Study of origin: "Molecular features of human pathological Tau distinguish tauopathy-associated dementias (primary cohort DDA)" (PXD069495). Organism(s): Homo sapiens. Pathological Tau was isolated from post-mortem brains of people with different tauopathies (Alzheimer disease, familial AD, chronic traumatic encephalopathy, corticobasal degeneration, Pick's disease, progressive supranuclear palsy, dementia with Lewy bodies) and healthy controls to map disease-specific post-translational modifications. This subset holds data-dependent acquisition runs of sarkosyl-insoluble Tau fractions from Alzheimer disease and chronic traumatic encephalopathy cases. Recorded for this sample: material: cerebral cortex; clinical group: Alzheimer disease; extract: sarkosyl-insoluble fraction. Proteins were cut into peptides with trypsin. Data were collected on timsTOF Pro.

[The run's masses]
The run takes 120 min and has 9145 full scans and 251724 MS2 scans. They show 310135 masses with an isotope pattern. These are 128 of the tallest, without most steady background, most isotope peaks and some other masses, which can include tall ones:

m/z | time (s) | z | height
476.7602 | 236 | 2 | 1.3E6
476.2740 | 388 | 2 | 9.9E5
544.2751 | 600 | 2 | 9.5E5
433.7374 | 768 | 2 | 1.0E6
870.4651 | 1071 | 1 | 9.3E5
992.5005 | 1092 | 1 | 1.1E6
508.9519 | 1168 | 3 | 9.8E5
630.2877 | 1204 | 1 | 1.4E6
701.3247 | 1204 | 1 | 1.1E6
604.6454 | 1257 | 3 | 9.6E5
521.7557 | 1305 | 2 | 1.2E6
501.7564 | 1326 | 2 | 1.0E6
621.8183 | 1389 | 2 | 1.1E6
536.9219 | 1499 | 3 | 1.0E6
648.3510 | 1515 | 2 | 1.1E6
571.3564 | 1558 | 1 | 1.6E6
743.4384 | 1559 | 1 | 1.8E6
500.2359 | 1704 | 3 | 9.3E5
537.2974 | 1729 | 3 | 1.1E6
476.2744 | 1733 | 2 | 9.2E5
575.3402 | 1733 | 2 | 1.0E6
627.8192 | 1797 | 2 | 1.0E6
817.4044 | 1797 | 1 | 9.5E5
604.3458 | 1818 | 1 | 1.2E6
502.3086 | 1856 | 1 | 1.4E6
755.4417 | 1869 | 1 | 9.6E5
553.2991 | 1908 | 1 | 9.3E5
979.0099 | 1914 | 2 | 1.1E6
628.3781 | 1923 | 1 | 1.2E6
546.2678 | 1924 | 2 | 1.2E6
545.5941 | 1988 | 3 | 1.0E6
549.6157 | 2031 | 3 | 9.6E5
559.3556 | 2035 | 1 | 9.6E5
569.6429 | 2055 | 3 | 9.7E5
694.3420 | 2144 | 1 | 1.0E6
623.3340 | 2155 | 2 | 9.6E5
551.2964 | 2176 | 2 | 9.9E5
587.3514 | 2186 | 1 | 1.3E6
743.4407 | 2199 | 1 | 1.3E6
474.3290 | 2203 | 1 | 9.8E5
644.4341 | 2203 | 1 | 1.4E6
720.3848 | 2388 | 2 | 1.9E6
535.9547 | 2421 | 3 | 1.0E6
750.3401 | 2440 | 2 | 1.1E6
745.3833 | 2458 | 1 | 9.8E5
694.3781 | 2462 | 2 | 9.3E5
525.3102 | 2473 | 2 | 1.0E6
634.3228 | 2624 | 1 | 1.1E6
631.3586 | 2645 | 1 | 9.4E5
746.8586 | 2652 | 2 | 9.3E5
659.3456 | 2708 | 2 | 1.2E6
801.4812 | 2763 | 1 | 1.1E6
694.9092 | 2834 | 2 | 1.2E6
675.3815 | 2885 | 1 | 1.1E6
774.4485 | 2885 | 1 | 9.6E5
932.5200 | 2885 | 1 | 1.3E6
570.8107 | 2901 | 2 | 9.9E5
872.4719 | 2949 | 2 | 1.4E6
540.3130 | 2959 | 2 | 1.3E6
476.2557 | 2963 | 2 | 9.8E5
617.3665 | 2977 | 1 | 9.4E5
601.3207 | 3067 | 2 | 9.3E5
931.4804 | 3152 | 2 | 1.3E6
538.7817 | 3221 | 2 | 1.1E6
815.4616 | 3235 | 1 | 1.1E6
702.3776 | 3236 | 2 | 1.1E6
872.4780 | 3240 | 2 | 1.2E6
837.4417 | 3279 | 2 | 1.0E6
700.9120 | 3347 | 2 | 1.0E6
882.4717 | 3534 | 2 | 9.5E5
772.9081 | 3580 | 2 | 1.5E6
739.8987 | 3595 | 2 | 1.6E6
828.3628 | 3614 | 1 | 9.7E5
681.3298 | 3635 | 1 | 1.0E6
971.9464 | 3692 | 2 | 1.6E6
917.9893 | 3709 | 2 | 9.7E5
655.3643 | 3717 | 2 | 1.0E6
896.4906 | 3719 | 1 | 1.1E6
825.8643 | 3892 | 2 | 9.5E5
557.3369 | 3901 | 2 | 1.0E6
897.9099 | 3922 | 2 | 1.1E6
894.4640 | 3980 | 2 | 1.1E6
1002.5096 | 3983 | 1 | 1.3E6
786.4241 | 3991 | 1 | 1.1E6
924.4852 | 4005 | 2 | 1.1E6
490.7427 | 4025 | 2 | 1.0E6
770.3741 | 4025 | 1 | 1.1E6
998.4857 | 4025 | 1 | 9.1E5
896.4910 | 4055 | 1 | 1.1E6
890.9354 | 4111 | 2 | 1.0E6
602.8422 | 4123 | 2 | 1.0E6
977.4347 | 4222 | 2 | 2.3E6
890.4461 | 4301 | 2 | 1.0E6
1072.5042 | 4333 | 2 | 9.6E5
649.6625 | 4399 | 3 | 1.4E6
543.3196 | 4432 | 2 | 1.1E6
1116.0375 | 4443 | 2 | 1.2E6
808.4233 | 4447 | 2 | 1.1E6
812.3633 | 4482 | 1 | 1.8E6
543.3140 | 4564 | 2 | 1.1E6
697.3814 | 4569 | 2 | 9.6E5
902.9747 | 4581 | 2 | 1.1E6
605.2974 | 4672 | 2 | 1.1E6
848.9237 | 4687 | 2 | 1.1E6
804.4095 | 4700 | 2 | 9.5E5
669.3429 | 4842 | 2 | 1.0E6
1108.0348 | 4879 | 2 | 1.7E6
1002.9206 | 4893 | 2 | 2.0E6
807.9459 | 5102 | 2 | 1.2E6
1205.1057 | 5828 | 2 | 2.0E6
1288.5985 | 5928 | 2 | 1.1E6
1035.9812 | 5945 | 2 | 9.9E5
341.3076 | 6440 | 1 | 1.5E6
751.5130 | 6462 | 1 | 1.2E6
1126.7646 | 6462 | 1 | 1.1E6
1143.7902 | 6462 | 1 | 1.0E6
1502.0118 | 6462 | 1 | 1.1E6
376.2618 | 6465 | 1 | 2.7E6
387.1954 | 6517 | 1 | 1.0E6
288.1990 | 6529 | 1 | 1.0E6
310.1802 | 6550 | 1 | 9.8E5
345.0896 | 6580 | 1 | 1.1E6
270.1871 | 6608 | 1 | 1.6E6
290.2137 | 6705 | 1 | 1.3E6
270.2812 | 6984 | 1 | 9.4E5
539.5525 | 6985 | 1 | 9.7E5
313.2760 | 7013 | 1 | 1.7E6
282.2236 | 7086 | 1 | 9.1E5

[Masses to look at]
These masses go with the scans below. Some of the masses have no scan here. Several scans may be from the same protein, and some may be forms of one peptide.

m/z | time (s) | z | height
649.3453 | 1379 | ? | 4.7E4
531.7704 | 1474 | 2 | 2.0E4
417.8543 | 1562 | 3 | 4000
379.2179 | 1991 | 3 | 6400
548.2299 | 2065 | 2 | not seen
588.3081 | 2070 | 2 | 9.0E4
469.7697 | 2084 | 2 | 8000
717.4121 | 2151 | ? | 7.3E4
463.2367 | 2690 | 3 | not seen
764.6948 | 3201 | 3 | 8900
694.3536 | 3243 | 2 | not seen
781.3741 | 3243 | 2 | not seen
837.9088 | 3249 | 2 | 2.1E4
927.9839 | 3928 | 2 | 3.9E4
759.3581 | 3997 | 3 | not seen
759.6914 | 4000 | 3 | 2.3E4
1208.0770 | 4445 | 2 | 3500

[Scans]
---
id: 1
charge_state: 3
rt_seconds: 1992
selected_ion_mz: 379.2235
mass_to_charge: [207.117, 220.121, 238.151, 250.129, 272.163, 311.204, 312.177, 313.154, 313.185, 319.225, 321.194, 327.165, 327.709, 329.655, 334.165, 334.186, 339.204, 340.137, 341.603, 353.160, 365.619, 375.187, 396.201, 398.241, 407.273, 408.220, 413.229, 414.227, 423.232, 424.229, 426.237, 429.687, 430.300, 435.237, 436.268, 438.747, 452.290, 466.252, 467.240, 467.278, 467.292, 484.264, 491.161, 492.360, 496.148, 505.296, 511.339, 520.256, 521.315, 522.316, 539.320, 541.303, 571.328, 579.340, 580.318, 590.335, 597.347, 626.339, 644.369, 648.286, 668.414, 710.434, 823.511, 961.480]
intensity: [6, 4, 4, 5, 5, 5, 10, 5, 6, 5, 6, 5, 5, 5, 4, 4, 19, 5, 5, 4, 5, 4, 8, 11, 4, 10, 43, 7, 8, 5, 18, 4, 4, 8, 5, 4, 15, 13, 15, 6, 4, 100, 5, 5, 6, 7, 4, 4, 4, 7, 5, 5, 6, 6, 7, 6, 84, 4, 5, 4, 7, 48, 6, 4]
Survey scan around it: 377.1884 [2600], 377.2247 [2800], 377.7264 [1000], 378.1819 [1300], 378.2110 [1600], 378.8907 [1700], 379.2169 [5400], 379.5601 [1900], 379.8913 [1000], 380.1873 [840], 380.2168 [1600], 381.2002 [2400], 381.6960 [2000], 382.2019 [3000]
Identified fragments: y2 +HR 312.18; y3 +T 413.23; y3++ 207.12; y4 +A 484.26; y5 +L 597.35; y6 +L 710.43; y7 +L 823.51; b3 +SPQ 313.15; b4 +L 426.24; b5 +L 539.32; y3-NH3 396.20; y4-H2O 466.25; y4-NH3 467.24; y5-H2O 579.34; y5-NH3 580.32; y8-H2O++ 467.29; b4-H2O 408.22; b5-H2O 521.32; a4 398.24; int PQL 339.20; int PQLL 452.29
Assignment: SPQLLLATHR - confident
Source protein: Metal transporter CNNM1 (CNNM1, Q9NRU3)

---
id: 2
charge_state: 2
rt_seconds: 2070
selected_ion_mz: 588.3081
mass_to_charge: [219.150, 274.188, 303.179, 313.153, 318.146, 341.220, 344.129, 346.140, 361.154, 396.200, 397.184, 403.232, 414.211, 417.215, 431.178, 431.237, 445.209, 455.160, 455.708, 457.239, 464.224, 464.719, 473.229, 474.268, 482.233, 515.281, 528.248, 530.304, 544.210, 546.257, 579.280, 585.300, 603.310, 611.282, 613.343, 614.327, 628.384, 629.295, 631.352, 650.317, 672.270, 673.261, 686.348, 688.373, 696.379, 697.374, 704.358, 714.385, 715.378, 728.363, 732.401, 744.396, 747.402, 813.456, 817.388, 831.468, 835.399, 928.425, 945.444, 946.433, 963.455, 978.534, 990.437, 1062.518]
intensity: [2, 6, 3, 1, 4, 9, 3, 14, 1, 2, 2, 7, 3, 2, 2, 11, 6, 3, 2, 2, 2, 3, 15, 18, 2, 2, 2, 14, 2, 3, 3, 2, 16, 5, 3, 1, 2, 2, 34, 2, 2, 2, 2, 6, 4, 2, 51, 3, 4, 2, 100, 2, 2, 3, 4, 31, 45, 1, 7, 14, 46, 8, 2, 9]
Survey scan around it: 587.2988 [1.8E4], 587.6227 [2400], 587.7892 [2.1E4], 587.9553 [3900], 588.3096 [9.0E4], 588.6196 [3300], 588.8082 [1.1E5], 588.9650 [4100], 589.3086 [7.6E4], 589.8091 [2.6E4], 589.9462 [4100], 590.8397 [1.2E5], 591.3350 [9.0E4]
Identified fragments: y2 +VR 274.19; y3 +E 403.23; y4 +A 474.27; y5 +E 603.31; y6 +T 704.36; y7 +M 835.40; y8 +Q 963.46; y8++ 482.23; y9 +V 1062.52; b3 +IVQ 341.22; y4-NH3 457.24; y5-H2O 585.30; y6-H2O 686.35; y7-H2O 817.39; y8-H2O 945.44; y8-NH3 946.43; y8-H2O++ 473.23; int QMT 361.15; int TEAE 431.18
Assignment: IVQMTEAEVR - confident
Source protein: Serine/threonine-protein phosphatase PP1-beta catalytic subunit (PPP1CB, P62140)

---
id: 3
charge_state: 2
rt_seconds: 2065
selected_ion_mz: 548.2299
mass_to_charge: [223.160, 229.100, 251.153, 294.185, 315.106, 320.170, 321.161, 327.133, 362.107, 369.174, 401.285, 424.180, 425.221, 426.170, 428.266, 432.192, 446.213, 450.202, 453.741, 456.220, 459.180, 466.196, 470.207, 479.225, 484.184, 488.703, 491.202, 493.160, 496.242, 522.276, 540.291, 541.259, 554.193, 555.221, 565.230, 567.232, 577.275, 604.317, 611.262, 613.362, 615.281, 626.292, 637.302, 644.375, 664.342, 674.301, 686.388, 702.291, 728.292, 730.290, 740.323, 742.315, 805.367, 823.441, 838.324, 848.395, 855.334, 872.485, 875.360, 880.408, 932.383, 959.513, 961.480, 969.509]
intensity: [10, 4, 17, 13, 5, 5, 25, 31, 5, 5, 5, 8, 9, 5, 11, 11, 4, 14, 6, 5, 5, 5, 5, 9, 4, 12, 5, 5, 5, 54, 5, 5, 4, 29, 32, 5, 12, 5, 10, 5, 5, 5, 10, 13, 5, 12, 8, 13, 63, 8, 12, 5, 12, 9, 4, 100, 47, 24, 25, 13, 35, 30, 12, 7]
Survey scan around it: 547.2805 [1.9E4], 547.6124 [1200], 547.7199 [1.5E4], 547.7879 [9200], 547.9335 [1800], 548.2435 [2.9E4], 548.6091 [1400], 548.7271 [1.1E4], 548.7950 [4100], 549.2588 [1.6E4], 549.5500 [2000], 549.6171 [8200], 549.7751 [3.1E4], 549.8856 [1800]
Identified fragments: y2 +C(pam)K 321.16; y3 +E 450.20; y4 +D 565.23; y5 +Y 728.29; y6 +F 875.36; y7 +G 932.38; y3-H2O 432.19; int FYD 426.17
Assignment: YGFYDEC(pam)K - confident
Source protein: Serine/threonine-protein phosphatase PP1-beta catalytic subunit (PPP1CB, P62140) (or a close relative)

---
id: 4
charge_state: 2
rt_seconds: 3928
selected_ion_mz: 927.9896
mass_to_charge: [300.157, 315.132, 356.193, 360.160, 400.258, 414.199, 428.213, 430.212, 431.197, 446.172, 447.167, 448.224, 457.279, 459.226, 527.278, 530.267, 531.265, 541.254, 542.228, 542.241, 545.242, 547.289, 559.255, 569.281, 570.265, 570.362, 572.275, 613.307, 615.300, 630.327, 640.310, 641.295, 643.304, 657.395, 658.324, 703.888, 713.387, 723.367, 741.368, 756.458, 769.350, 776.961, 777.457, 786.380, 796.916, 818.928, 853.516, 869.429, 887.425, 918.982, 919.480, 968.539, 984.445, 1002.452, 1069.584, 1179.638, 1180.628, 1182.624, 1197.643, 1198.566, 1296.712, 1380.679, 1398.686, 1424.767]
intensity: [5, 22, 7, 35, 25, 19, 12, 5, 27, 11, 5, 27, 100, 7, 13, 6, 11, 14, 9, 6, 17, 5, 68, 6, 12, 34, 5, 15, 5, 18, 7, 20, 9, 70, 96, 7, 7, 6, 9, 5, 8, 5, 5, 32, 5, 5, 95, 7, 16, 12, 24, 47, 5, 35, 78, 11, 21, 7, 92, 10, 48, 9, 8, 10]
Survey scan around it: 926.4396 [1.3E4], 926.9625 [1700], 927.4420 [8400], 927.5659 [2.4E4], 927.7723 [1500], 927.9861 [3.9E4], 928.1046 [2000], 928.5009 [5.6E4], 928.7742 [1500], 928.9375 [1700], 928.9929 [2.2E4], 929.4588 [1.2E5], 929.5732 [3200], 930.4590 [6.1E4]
Identified fragments: y4 400.26; y5 +G 457.28; y6 +I 570.36; y7 +S 657.40; y8 +V 756.46; y9 +P 853.52; y10 +D 968.54; y11 +T 1069.58; y12 +Q 1197.64; y13 +V 1296.71; y14 +Q 1424.77; b3 +MLD 360.16; b4 +A 431.20; b5 +Q 559.26; b6 +V 658.32; b7 +Q 786.38; b8 +T 887.43; b9 +D 1002.45; b11 +PV 1198.57; b13 +SI 1398.69; y12-H2O 1179.64; y12-NH3 1180.63; y14-H2O++ 703.89; y16-H2O++ 796.92; b5-H2O 541.25; b5-NH3 542.23; b6-H2O 640.31; b6-NH3 641.30; b7-NH3 769.35; b8-H2O 869.43; b9-H2O 984.45; b13-H2O 1380.68; a6 630.33; parent-H2O++ 918.98; parent-NH3++ 919.48; int LDA 300.16; int DAQ 315.13; int QVQ 356.19; int DAQV 414.20; int LDAQ 428.21
Assignment: MLDAQVQTDPVSIGPVGK - confident
Source protein: Breast carcinoma-amplified sequence 1 (BCAS1, O75363)

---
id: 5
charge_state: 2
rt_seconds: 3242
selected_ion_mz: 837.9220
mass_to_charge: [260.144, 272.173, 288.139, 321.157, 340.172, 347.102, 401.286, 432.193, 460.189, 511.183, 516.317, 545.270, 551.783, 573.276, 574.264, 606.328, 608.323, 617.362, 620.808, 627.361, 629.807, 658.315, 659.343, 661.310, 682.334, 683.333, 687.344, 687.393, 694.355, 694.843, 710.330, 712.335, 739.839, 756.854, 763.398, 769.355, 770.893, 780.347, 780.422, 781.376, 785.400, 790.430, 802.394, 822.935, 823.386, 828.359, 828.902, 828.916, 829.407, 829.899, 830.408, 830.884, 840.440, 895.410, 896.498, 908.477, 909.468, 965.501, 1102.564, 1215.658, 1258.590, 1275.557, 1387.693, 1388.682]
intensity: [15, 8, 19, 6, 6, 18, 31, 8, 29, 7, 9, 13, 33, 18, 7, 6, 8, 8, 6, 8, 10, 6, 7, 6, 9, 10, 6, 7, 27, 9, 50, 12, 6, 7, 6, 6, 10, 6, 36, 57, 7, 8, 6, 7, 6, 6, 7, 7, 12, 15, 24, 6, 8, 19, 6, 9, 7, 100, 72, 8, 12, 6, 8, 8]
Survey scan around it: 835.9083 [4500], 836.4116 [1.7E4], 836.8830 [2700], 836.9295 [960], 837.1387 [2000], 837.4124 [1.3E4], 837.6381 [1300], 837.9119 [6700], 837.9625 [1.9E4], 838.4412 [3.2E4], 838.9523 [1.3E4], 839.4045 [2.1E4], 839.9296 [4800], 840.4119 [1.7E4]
Identified fragments: y3 +LLR 401.29; y4 +D 516.32; y5 +T 617.36; y6 +Y 780.42; y7 +Q 908.48; y8 +G 965.50; y9 +H 1102.56; y9++ 551.78; y10 +I 1215.66; y10++ 608.32; y12 +GD 1387.69; y12++ 694.36; y13++ +C(pam) 781.38; b2 +IC(pam) 288.14; b4 +GD 460.19; b5 +I 573.28; b6 +H 710.33; b8 +GQ 895.41; y6-NH3 763.40; a2 260.14; a4 432.19; a6 682.33; parent-H2O++ 828.92; parent-NH3++ 829.41; int C(pam)GD 347.10
Assignment: IC(pam)GDIHGQYTDLLR - confident
Source protein: Serine/threonine-protein phosphatase PP1-beta catalytic subunit (PPP1CB, P62140)

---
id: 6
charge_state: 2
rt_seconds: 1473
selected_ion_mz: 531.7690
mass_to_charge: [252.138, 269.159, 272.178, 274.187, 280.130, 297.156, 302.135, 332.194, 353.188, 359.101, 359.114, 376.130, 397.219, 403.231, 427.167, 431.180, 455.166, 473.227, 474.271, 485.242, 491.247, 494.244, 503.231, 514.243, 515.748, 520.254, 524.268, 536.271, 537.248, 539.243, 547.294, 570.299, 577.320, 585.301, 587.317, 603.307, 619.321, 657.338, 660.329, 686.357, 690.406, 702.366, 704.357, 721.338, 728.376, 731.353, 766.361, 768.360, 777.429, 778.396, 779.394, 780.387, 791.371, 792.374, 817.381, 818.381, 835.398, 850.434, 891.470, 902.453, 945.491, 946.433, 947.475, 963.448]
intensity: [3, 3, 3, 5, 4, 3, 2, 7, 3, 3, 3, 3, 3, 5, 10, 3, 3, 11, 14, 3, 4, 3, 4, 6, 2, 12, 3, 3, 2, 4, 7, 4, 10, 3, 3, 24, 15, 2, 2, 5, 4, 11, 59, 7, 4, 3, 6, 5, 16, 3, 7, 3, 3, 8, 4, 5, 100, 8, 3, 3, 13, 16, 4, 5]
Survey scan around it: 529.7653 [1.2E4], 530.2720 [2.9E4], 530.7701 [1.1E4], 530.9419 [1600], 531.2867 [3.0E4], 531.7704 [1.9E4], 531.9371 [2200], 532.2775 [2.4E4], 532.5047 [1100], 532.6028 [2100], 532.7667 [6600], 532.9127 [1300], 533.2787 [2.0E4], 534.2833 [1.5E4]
Relative to scan 2, the neutral mass is about 113.08 Da lighter. The peaks in common include scan 2's y2, y3, y4, y5, y6, y7 and y8.
Identified fragments: y2 +VR 274.19; y3 +E 403.23; y4 +A 474.27; y5 +E 603.31; y6 +T 704.36; y7 +M 835.40; y8 +Q 963.45; y5-H2O 585.30; y6-H2O 686.36; y7-H2O 817.38; y7-NH3 818.38; y8-NH3 946.43; y8-H2O++ 473.23; int TEA 302.14; int TEAE 431.18
Assignment: VQMTEAEVR - confident
Source protein: Serine/threonine-protein phosphatase PP1-beta catalytic subunit (PPP1CB, P62140)

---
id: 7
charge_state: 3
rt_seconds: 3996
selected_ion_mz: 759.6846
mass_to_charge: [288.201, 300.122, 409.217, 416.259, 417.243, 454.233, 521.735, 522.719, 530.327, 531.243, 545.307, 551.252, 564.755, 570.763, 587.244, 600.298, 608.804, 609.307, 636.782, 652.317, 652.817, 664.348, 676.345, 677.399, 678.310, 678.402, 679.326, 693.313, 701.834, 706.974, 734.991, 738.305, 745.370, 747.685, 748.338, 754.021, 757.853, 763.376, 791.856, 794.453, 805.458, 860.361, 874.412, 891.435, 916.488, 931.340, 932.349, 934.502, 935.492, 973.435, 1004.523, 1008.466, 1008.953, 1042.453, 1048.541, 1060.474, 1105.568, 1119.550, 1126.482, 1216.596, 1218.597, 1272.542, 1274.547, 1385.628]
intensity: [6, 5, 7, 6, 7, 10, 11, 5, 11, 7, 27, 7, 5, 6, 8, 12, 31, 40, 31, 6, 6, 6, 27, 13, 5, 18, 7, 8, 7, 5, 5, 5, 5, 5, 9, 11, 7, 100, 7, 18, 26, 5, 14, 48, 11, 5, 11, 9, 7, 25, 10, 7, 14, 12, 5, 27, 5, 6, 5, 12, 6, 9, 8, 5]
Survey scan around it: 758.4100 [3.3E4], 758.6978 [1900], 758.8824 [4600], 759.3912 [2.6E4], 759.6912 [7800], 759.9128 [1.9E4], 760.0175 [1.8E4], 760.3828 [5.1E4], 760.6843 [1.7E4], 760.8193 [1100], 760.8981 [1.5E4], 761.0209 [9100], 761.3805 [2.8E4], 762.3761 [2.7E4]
Identified fragments: y2 +IR 288.20; y3 +Q 416.26; y4 +E 545.31; y5 +M 676.35; y6 +S 763.38; y7 +Q 891.44; y8 +L 1004.52; y9 +D 1119.55; y10 +P 1216.60; y10++ 608.80; y11++ +S 652.32; y17++ 1008.47; b7 860.36; b8 +L 973.44; b9 +S 1060.47; b11 +PD 1272.54; b11++ 636.78; b12 +L 1385.63; b12++ 693.31; y6-H2O 745.37; y7-NH3 874.41; y10-NH3++ 600.30; b9-H2O 1042.45; b9-H2O++ 521.74; b13-H2O++ 748.34; b14-H2O++ 791.86; int PDLQ 454.23; y10++ isotope 609.31; y11++ isotope 652.82
Assignment: IFC(pam)C(pam)HGGLSPDLQSMEQIR picked at isotope +1 - probable
Source protein: Serine/threonine-protein phosphatase PP1-beta catalytic subunit (PPP1CB, P62140) (or a close relative)

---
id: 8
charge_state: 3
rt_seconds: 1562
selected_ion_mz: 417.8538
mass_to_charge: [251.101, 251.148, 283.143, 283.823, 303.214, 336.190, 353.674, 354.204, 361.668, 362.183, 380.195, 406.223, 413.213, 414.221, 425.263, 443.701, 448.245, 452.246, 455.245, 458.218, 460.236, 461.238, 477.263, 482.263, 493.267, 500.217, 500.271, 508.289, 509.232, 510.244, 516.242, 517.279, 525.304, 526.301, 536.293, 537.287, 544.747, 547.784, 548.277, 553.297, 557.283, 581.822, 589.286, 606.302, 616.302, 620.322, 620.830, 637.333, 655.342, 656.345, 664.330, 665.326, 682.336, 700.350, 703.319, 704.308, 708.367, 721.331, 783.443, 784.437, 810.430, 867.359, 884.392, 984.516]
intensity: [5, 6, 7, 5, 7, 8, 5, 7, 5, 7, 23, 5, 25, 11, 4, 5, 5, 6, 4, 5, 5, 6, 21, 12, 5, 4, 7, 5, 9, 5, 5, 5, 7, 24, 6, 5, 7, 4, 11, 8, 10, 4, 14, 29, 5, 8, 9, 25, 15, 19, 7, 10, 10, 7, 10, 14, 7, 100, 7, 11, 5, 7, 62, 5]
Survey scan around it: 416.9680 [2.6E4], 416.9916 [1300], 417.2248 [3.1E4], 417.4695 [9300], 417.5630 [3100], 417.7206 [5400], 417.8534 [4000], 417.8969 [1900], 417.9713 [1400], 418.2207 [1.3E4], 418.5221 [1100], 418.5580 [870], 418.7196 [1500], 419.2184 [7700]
Relative to scan 3, the neutral mass is about 156.09 Da heavier. Moved by the same mass: scan 3's y2 to 477.26 (y3 here), y3 to 606.30 (y4 here), y4 to 721.33 (y5 here), y5 to 884.39 (y6 here).
Identified fragments: y2 +KR 303.21; y3 +C(pam) 477.26; y4 +E 606.30; y5 +D 721.33; y6 +Y 884.39; y7++ +F 516.24; y8++ +G 544.75; y3-NH3 460.24; y4-NH3 589.29; y5-H2O 703.32; y5-NH3 704.31; y6-NH3 867.36
Assignment: YGFYDEC(pam)KR - confident
Source protein: Serine/threonine-protein phosphatase PP1-beta catalytic subunit (PPP1CB, P62140) (or a close relative)

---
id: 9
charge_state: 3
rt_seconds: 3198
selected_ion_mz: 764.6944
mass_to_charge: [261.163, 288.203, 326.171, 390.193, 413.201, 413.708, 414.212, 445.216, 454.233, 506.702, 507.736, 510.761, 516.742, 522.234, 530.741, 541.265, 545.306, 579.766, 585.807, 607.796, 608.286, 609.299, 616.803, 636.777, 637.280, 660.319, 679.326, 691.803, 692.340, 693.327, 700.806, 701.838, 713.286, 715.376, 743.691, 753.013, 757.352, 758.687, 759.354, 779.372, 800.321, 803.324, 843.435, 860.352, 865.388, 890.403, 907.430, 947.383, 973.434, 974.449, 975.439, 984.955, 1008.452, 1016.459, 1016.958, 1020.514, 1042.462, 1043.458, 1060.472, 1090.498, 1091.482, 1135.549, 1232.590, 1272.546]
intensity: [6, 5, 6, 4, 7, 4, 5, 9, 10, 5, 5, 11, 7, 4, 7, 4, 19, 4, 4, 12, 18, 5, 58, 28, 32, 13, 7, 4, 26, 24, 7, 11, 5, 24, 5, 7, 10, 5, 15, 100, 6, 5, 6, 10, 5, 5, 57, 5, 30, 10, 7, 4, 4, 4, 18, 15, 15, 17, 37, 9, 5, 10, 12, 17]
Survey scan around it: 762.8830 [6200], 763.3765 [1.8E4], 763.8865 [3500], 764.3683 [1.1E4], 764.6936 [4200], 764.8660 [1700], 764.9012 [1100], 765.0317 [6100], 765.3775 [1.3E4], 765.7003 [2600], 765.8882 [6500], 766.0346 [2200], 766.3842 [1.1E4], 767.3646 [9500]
Identified fragments: y2 +IR 288.20; y4 +EQ 545.31; y5 +M(ox) 692.34; y6 +S 779.37; y6++ 390.19; y7 +Q 907.43; y8 +L 1020.51; y8++ 510.76; y9 +D 1135.55; y10 +P 1232.59; y10++ 616.80; y11++ +S 660.32; y17++ 1016.46; b2 +IF 261.16; b6 803.32; b7 +G 860.35; b8 +L 973.43; b9 +S 1060.47; b9++ 530.74; b11 +PD 1272.55; b11++ 636.78; b12++ +L 693.33; b13++ +Q 757.35; y6-CH4SO 715.38; y7-CH4SO 843.44; y7-NH3 890.40; y7-H2O++ 445.22; y10-H2O++ 607.80; y10-NH3++ 608.29; b9-H2O 1042.46; b15-H2O++ 865.39; parent-H2O+++ 758.69; int PDL 326.17; int LSPD 413.20; int PDLQ 454.23; int PDLQS 541.27; b11++ isotope 637.28; b9-H2O isotope 1043.46
Assignment: IFC(pam)C(pam)HGGLSPDLQSM(ox)EQIR - confident
Source protein: Serine/threonine-protein phosphatase PP1-beta catalytic subunit (PPP1CB, P62140) (or a close relative)

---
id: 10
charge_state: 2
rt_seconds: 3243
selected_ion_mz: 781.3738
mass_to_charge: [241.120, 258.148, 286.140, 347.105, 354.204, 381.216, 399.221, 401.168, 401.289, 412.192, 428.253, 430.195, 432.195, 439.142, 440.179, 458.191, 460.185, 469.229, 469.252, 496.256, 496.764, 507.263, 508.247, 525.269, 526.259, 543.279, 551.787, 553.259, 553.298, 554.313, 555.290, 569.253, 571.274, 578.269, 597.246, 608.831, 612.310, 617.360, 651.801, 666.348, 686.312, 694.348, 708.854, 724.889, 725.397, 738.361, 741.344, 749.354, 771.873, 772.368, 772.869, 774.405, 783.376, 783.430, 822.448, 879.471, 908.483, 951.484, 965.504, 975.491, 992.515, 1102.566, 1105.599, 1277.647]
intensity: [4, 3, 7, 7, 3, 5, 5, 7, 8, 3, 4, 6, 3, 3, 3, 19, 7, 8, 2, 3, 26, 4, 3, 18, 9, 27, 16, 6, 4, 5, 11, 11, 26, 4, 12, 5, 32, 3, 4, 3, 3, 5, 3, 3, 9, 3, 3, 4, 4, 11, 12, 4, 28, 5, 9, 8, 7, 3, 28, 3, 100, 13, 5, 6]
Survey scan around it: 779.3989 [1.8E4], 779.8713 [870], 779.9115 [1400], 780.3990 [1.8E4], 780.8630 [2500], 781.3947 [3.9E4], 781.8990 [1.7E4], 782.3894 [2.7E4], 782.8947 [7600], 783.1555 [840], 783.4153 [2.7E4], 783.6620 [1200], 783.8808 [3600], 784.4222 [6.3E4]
Against scan 5, this peptide measures about 113.10 Da lighter. Shared peaks include that scan's y3, y5, y7, y8, y9, y9++ and y12++. Moved by the same mass: that scan's b5 to 460.19 (b4 here), b6 to 597.25 (b5 here).
Identified fragments: y3 +LLR 401.29; y5 +TD 617.36; y7 +QY 908.48; y8 +G 965.50; y9 +H 1102.57; y9++ 551.79; y12++ +GDI 694.35; b3 +C(pam)GD 347.11; b4 +I 460.19; b5 +H 597.25; y9-NH3++ 543.28; a5 569.25; parent-H2O++ 772.37; parent-NH3++ 772.87; int GDI 286.14
Assignment: C(pam)GDIHGQYTDLLR - confident
Source protein: Serine/threonine-protein phosphatase PP1-beta catalytic subunit (PPP1CB, P62140)

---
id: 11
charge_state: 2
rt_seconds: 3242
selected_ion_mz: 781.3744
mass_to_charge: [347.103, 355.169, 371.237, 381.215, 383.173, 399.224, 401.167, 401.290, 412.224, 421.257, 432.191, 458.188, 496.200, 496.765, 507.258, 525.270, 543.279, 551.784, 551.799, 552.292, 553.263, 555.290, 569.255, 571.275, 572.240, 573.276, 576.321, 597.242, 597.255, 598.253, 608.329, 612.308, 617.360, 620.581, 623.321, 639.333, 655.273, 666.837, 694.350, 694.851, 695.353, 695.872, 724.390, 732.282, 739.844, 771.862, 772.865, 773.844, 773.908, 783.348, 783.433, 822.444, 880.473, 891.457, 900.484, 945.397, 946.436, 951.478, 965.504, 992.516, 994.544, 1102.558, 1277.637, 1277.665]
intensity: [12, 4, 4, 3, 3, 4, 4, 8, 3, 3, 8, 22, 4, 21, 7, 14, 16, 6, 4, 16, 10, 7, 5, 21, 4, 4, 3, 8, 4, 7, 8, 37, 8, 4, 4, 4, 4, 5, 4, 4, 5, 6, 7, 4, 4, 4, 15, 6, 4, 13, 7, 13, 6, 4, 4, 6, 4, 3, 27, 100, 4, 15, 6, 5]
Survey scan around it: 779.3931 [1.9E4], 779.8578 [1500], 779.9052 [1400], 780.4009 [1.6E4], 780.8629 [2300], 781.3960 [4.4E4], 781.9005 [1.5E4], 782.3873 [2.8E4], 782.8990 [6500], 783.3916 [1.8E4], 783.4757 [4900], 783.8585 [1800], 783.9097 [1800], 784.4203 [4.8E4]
Same precursor as scan 10 and at about the same time. Recurring here: scan 10's b3, b5, y3, y5, y8, y9, y9++ and y12++.
Identified fragments: y3 +LLR 401.29; y5 +TD 617.36; y8 +GQY 965.50; y9 +H 1102.56; y9++ 551.78; y10++ +I 608.33; y12++ +GD 694.35; b3 +C(pam)GD 347.10; b5 +IH 597.24; b8 +GQY 945.40; y7-NH3 891.46; y9-NH3++ 543.28; b10-H2O++ 572.24; parent-NH3++ 772.87; y12++ isotope 694.85; y12++ 2nd isotope 695.35
Assignment: C(pam)GDIHGQYTDLLR - confident
Source protein: Serine/threonine-protein phosphatase PP1-beta catalytic subunit (PPP1CB, P62140)

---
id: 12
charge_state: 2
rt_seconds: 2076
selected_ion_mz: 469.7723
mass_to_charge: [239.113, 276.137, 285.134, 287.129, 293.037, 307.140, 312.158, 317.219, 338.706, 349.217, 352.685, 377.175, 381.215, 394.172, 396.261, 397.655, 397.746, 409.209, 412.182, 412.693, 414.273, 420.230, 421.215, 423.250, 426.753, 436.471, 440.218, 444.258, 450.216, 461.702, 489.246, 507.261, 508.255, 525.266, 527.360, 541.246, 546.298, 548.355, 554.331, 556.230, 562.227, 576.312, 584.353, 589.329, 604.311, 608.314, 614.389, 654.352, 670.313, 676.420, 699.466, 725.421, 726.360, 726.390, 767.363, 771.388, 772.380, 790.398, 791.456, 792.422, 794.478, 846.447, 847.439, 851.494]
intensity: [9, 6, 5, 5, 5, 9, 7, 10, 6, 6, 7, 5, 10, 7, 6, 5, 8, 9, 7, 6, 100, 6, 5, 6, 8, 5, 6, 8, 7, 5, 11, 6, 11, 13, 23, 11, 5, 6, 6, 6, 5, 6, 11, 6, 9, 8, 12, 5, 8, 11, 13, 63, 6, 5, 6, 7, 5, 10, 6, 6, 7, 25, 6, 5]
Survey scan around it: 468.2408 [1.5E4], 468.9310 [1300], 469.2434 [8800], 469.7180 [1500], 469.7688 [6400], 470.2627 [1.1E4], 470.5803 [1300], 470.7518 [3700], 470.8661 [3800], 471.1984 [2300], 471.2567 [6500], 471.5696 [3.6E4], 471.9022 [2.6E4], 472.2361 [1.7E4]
Identified fragments: y3 +LGK 317.22; y4 +P 414.27; y5 +L 527.36; y6 +S 614.39; y7++ +T(-h2o) 349.22; y8 +P 794.48; y8++ 397.75; y9 +G 851.49; b5 412.18; b6 +L 525.27; b9 +PLG 792.42; y4-H2O 396.26; b4-H2O 307.14; b5-H2O 394.17; b6-H2O 507.26; b7-H2O 604.31; int PT(-h2o)SL 381.22
Assignment: SGPT(-h2o)SLPLGK - probable
Source protein: Breast carcinoma-amplified sequence 1 (BCAS1, O75363)

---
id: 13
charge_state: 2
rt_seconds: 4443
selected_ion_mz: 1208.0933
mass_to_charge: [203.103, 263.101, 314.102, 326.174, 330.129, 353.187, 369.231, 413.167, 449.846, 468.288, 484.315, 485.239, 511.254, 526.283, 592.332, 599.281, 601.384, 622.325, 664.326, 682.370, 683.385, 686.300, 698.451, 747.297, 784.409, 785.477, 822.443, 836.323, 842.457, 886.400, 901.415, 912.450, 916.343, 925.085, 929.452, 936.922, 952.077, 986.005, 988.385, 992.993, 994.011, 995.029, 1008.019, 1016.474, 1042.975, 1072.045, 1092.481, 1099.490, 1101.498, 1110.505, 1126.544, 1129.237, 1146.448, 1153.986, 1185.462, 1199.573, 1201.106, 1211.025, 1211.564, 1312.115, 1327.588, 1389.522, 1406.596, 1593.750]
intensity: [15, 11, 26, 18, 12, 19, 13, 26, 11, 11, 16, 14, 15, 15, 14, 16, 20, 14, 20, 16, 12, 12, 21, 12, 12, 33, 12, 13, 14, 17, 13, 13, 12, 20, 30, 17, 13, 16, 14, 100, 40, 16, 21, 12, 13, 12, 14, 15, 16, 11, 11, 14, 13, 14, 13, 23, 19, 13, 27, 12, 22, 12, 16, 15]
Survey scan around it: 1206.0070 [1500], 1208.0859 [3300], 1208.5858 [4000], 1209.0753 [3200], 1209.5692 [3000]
Identified fragments: y5 601.38; y6 +P 698.45; y7 +S 785.48; y18++ 992.99; b7 686.30; b13 1327.59; y4-H2O 484.32; b3-H2O 314.10; b4-H2O 413.17; parent-NH3++ 1199.57; int AEE 330.13
Assignment: EDSVPTGAEENVVC(pam)ESPVEIIK - probable
Source protein: Breast carcinoma-amplified sequence 1 (BCAS1, O75363)

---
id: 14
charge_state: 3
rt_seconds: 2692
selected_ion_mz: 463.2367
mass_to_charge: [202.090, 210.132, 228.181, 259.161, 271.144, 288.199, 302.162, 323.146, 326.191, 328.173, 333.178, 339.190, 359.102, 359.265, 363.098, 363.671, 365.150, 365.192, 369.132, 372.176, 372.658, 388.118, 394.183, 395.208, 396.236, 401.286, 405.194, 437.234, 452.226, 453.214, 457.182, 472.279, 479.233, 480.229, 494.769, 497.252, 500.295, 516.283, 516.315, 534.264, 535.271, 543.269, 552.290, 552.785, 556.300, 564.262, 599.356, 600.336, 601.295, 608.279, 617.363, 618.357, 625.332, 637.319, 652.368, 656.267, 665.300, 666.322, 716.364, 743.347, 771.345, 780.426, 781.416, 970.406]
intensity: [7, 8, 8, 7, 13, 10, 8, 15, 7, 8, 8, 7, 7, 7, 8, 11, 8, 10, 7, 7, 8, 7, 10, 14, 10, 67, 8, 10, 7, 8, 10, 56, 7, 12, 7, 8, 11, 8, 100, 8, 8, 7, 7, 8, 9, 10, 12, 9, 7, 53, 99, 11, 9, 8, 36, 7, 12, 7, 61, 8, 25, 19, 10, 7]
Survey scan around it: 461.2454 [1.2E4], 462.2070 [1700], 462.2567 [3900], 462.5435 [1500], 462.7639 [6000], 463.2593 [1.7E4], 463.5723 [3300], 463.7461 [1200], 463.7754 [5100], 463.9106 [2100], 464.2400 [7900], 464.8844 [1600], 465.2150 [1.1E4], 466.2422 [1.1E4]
Compared with scan 11, this peptide measures about 174.05 Da lighter. Recurring here: that scan's y3 and y5. Shifted by that mass: scan 11's b8 to 771.35 (b7 here).
Identified fragments: y2 +LR 288.20; y3 +L 401.29; y4 +D 516.32; y5 +T 617.36; y6 +Y 780.43; b5 480.23; b6 +Q 608.28; b7 +Y 771.35; y5-H2O 599.36; y5-NH3 600.34; y9-NH3++ 543.27; b4-H2O 405.19; b9-NH3 970.41; a5 452.23; a7 743.35; int HGQ 323.15
Assignment: GDIHGQYTDLLR - confident
Source protein: Serine/threonine-protein phosphatase PP1-beta catalytic subunit (PPP1CB, P62140)

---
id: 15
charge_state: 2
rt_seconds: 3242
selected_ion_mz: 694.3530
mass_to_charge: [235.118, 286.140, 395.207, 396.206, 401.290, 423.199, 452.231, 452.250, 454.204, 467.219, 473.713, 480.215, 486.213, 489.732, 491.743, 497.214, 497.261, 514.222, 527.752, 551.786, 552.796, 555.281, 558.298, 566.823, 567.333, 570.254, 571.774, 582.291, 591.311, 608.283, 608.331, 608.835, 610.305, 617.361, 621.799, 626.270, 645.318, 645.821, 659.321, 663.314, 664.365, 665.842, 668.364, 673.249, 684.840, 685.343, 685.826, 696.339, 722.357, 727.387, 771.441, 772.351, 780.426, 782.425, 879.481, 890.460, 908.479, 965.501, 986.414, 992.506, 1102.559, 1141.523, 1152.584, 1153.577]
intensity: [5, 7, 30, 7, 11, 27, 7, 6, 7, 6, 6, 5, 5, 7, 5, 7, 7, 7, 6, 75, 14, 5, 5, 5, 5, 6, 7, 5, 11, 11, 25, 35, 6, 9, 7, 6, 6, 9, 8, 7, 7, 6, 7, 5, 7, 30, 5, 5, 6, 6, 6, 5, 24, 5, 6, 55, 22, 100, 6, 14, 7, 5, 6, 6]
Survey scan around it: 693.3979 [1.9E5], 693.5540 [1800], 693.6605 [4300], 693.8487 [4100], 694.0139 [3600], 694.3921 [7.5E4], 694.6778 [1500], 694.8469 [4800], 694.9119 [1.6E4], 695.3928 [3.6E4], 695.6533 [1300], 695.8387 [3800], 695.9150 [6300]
The same neutral mass as scan 14, in a different charge state, but 9 min later. Recurring here: scan 14's b6, y3, y5 and y6.
Identified fragments: y3 +LLR 401.29; y5 +TD 617.36; y6 +Y 780.43; y7 +Q 908.48; y8 +G 965.50; y9 +H 1102.56; y9++ 551.79; y10++ +I 608.33; y11++ +D 665.84; b3 +GDI 286.14; b4 +H 423.20; b5 +G 480.22; b6 +Q 608.28; y7-H2O 890.46; a4 395.21; parent-H2O++ 685.34; parent-NH3++ 685.83; int HGQY 486.21; y10++ isotope 608.84
Assignment: GDIHGQYTDLLR - confident
Source protein: Serine/threonine-protein phosphatase PP1-beta catalytic subunit (PPP1CB, P62140)

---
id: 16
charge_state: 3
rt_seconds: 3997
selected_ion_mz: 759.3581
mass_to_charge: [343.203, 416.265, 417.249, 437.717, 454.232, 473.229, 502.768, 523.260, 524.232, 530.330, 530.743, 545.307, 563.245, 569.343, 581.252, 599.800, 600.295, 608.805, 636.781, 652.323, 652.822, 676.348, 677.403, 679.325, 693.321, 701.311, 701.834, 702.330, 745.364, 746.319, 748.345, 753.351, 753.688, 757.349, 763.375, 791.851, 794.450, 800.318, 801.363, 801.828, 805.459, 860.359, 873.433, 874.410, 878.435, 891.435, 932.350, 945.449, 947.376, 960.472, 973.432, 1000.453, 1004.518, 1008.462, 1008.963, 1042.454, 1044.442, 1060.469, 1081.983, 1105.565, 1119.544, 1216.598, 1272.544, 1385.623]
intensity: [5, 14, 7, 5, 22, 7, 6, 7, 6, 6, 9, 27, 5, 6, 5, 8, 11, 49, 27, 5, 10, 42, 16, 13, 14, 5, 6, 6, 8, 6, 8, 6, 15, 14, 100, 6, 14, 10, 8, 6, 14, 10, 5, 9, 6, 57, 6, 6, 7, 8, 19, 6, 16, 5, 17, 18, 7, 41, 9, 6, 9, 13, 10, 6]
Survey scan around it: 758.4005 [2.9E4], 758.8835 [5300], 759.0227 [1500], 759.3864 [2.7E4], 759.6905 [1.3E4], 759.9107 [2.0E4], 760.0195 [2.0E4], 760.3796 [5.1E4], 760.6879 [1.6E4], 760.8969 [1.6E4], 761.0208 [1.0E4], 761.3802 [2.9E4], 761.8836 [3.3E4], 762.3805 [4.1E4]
Relative to scan 9, this peptide measures about 16.01 Da lighter. Shared peaks include scan 9's b8, b9, b9++, b11, b11++, b12++, b13++ and y4. Shifted by that mass, divided by the ion's charge: scan 9's y5 to 676.35, y6 to 763.38, y7 to 891.44, y8 to 1004.52, y8++ to 502.77.
Identified fragments: y3 +QIR 416.27; y4 +E 545.31; y5 +M 676.35; y6 +S 763.38; y7 +Q 891.44; y8 +L 1004.52; y8++ 502.77; y9 +D 1119.54; y10 +P 1216.60; y10++ 608.81; y11++ +S 652.32; y17++ 1008.46; y18++ +F 1081.98; b5 746.32; b7 +GG 860.36; b8 +L 973.43; b9 +S 1060.47; b9++ 530.74; b11 +PD 1272.54; b11++ 636.78; b12 +L 1385.62; b12++ 693.32; b13++ +Q 757.35; y6-H2O 745.36; y7-H2O 873.43; y7-NH3 874.41; y10-H2O++ 599.80; y10-NH3++ 600.30; b9-H2O 1042.45; b13-H2O++ 748.35; b14-H2O++ 791.85; a8 945.45; parent-H2O+++ 753.35; parent-NH3+++ 753.69; int PDLQ 454.23
Assignment: IFC(pam)C(pam)HGGLSPDLQSMEQIR - confident
Source protein: Serine/threonine-protein phosphatase PP1-beta catalytic subunit (PPP1CB, P62140) (or a close relative)

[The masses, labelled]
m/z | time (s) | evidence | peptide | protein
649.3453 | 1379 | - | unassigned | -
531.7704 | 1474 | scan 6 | VQMTEAEVR | PPP1CB
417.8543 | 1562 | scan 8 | YGFYDEC(pam)KR | PPP1CB (or a close relative)
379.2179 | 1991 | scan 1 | SPQLLLATHR | CNNM1
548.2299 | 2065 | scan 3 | YGFYDEC(pam)K | PPP1CB (or a close relative)
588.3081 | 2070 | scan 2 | IVQMTEAEVR | PPP1CB
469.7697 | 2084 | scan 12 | SGPT(-h2o)SLPLGK | BCAS1
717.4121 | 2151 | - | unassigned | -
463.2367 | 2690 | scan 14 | GDIHGQYTDLLR | PPP1CB
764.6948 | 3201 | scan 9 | IFC(pam)C(pam)HGGLSPDLQSM(ox)EQIR | PPP1CB (or a close relative)
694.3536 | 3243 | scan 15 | GDIHGQYTDLLR | PPP1CB
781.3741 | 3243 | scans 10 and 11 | C(pam)GDIHGQYTDLLR | PPP1CB
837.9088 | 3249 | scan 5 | IC(pam)GDIHGQYTDLLR | PPP1CB
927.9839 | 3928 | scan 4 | MLDAQVQTDPVSIGPVGK | BCAS1
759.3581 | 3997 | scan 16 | IFC(pam)C(pam)HGGLSPDLQSMEQIR | PPP1CB (or a close relative)
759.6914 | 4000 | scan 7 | IFC(pam)C(pam)HGGLSPDLQSMEQIR picked at isotope +1 | PPP1CB (or a close relative)
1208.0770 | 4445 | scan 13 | EDSVPTGAEENVVC(pam)ESPVEIIK | BCAS1

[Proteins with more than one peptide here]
- Scans 2, 3, 5, 6, 7, 8, 9, 10, 11, 14, 15 and 16: 8 peptides of Serine/threonine-protein phosphatase PP1-beta catalytic subunit (PPP1CB, P62140). These scans cover residues 26-35, 60-73, 133-141 and 168-186 of its 327 residues. 3 of the peptides could also come from a close relative.
- Scans 4, 12 and 13: 3 peptides of Breast carcinoma-amplified sequence 1 (BCAS1, O75363). These scans cover residues 366-375, 384-405 and 565-582 of its 584 residues.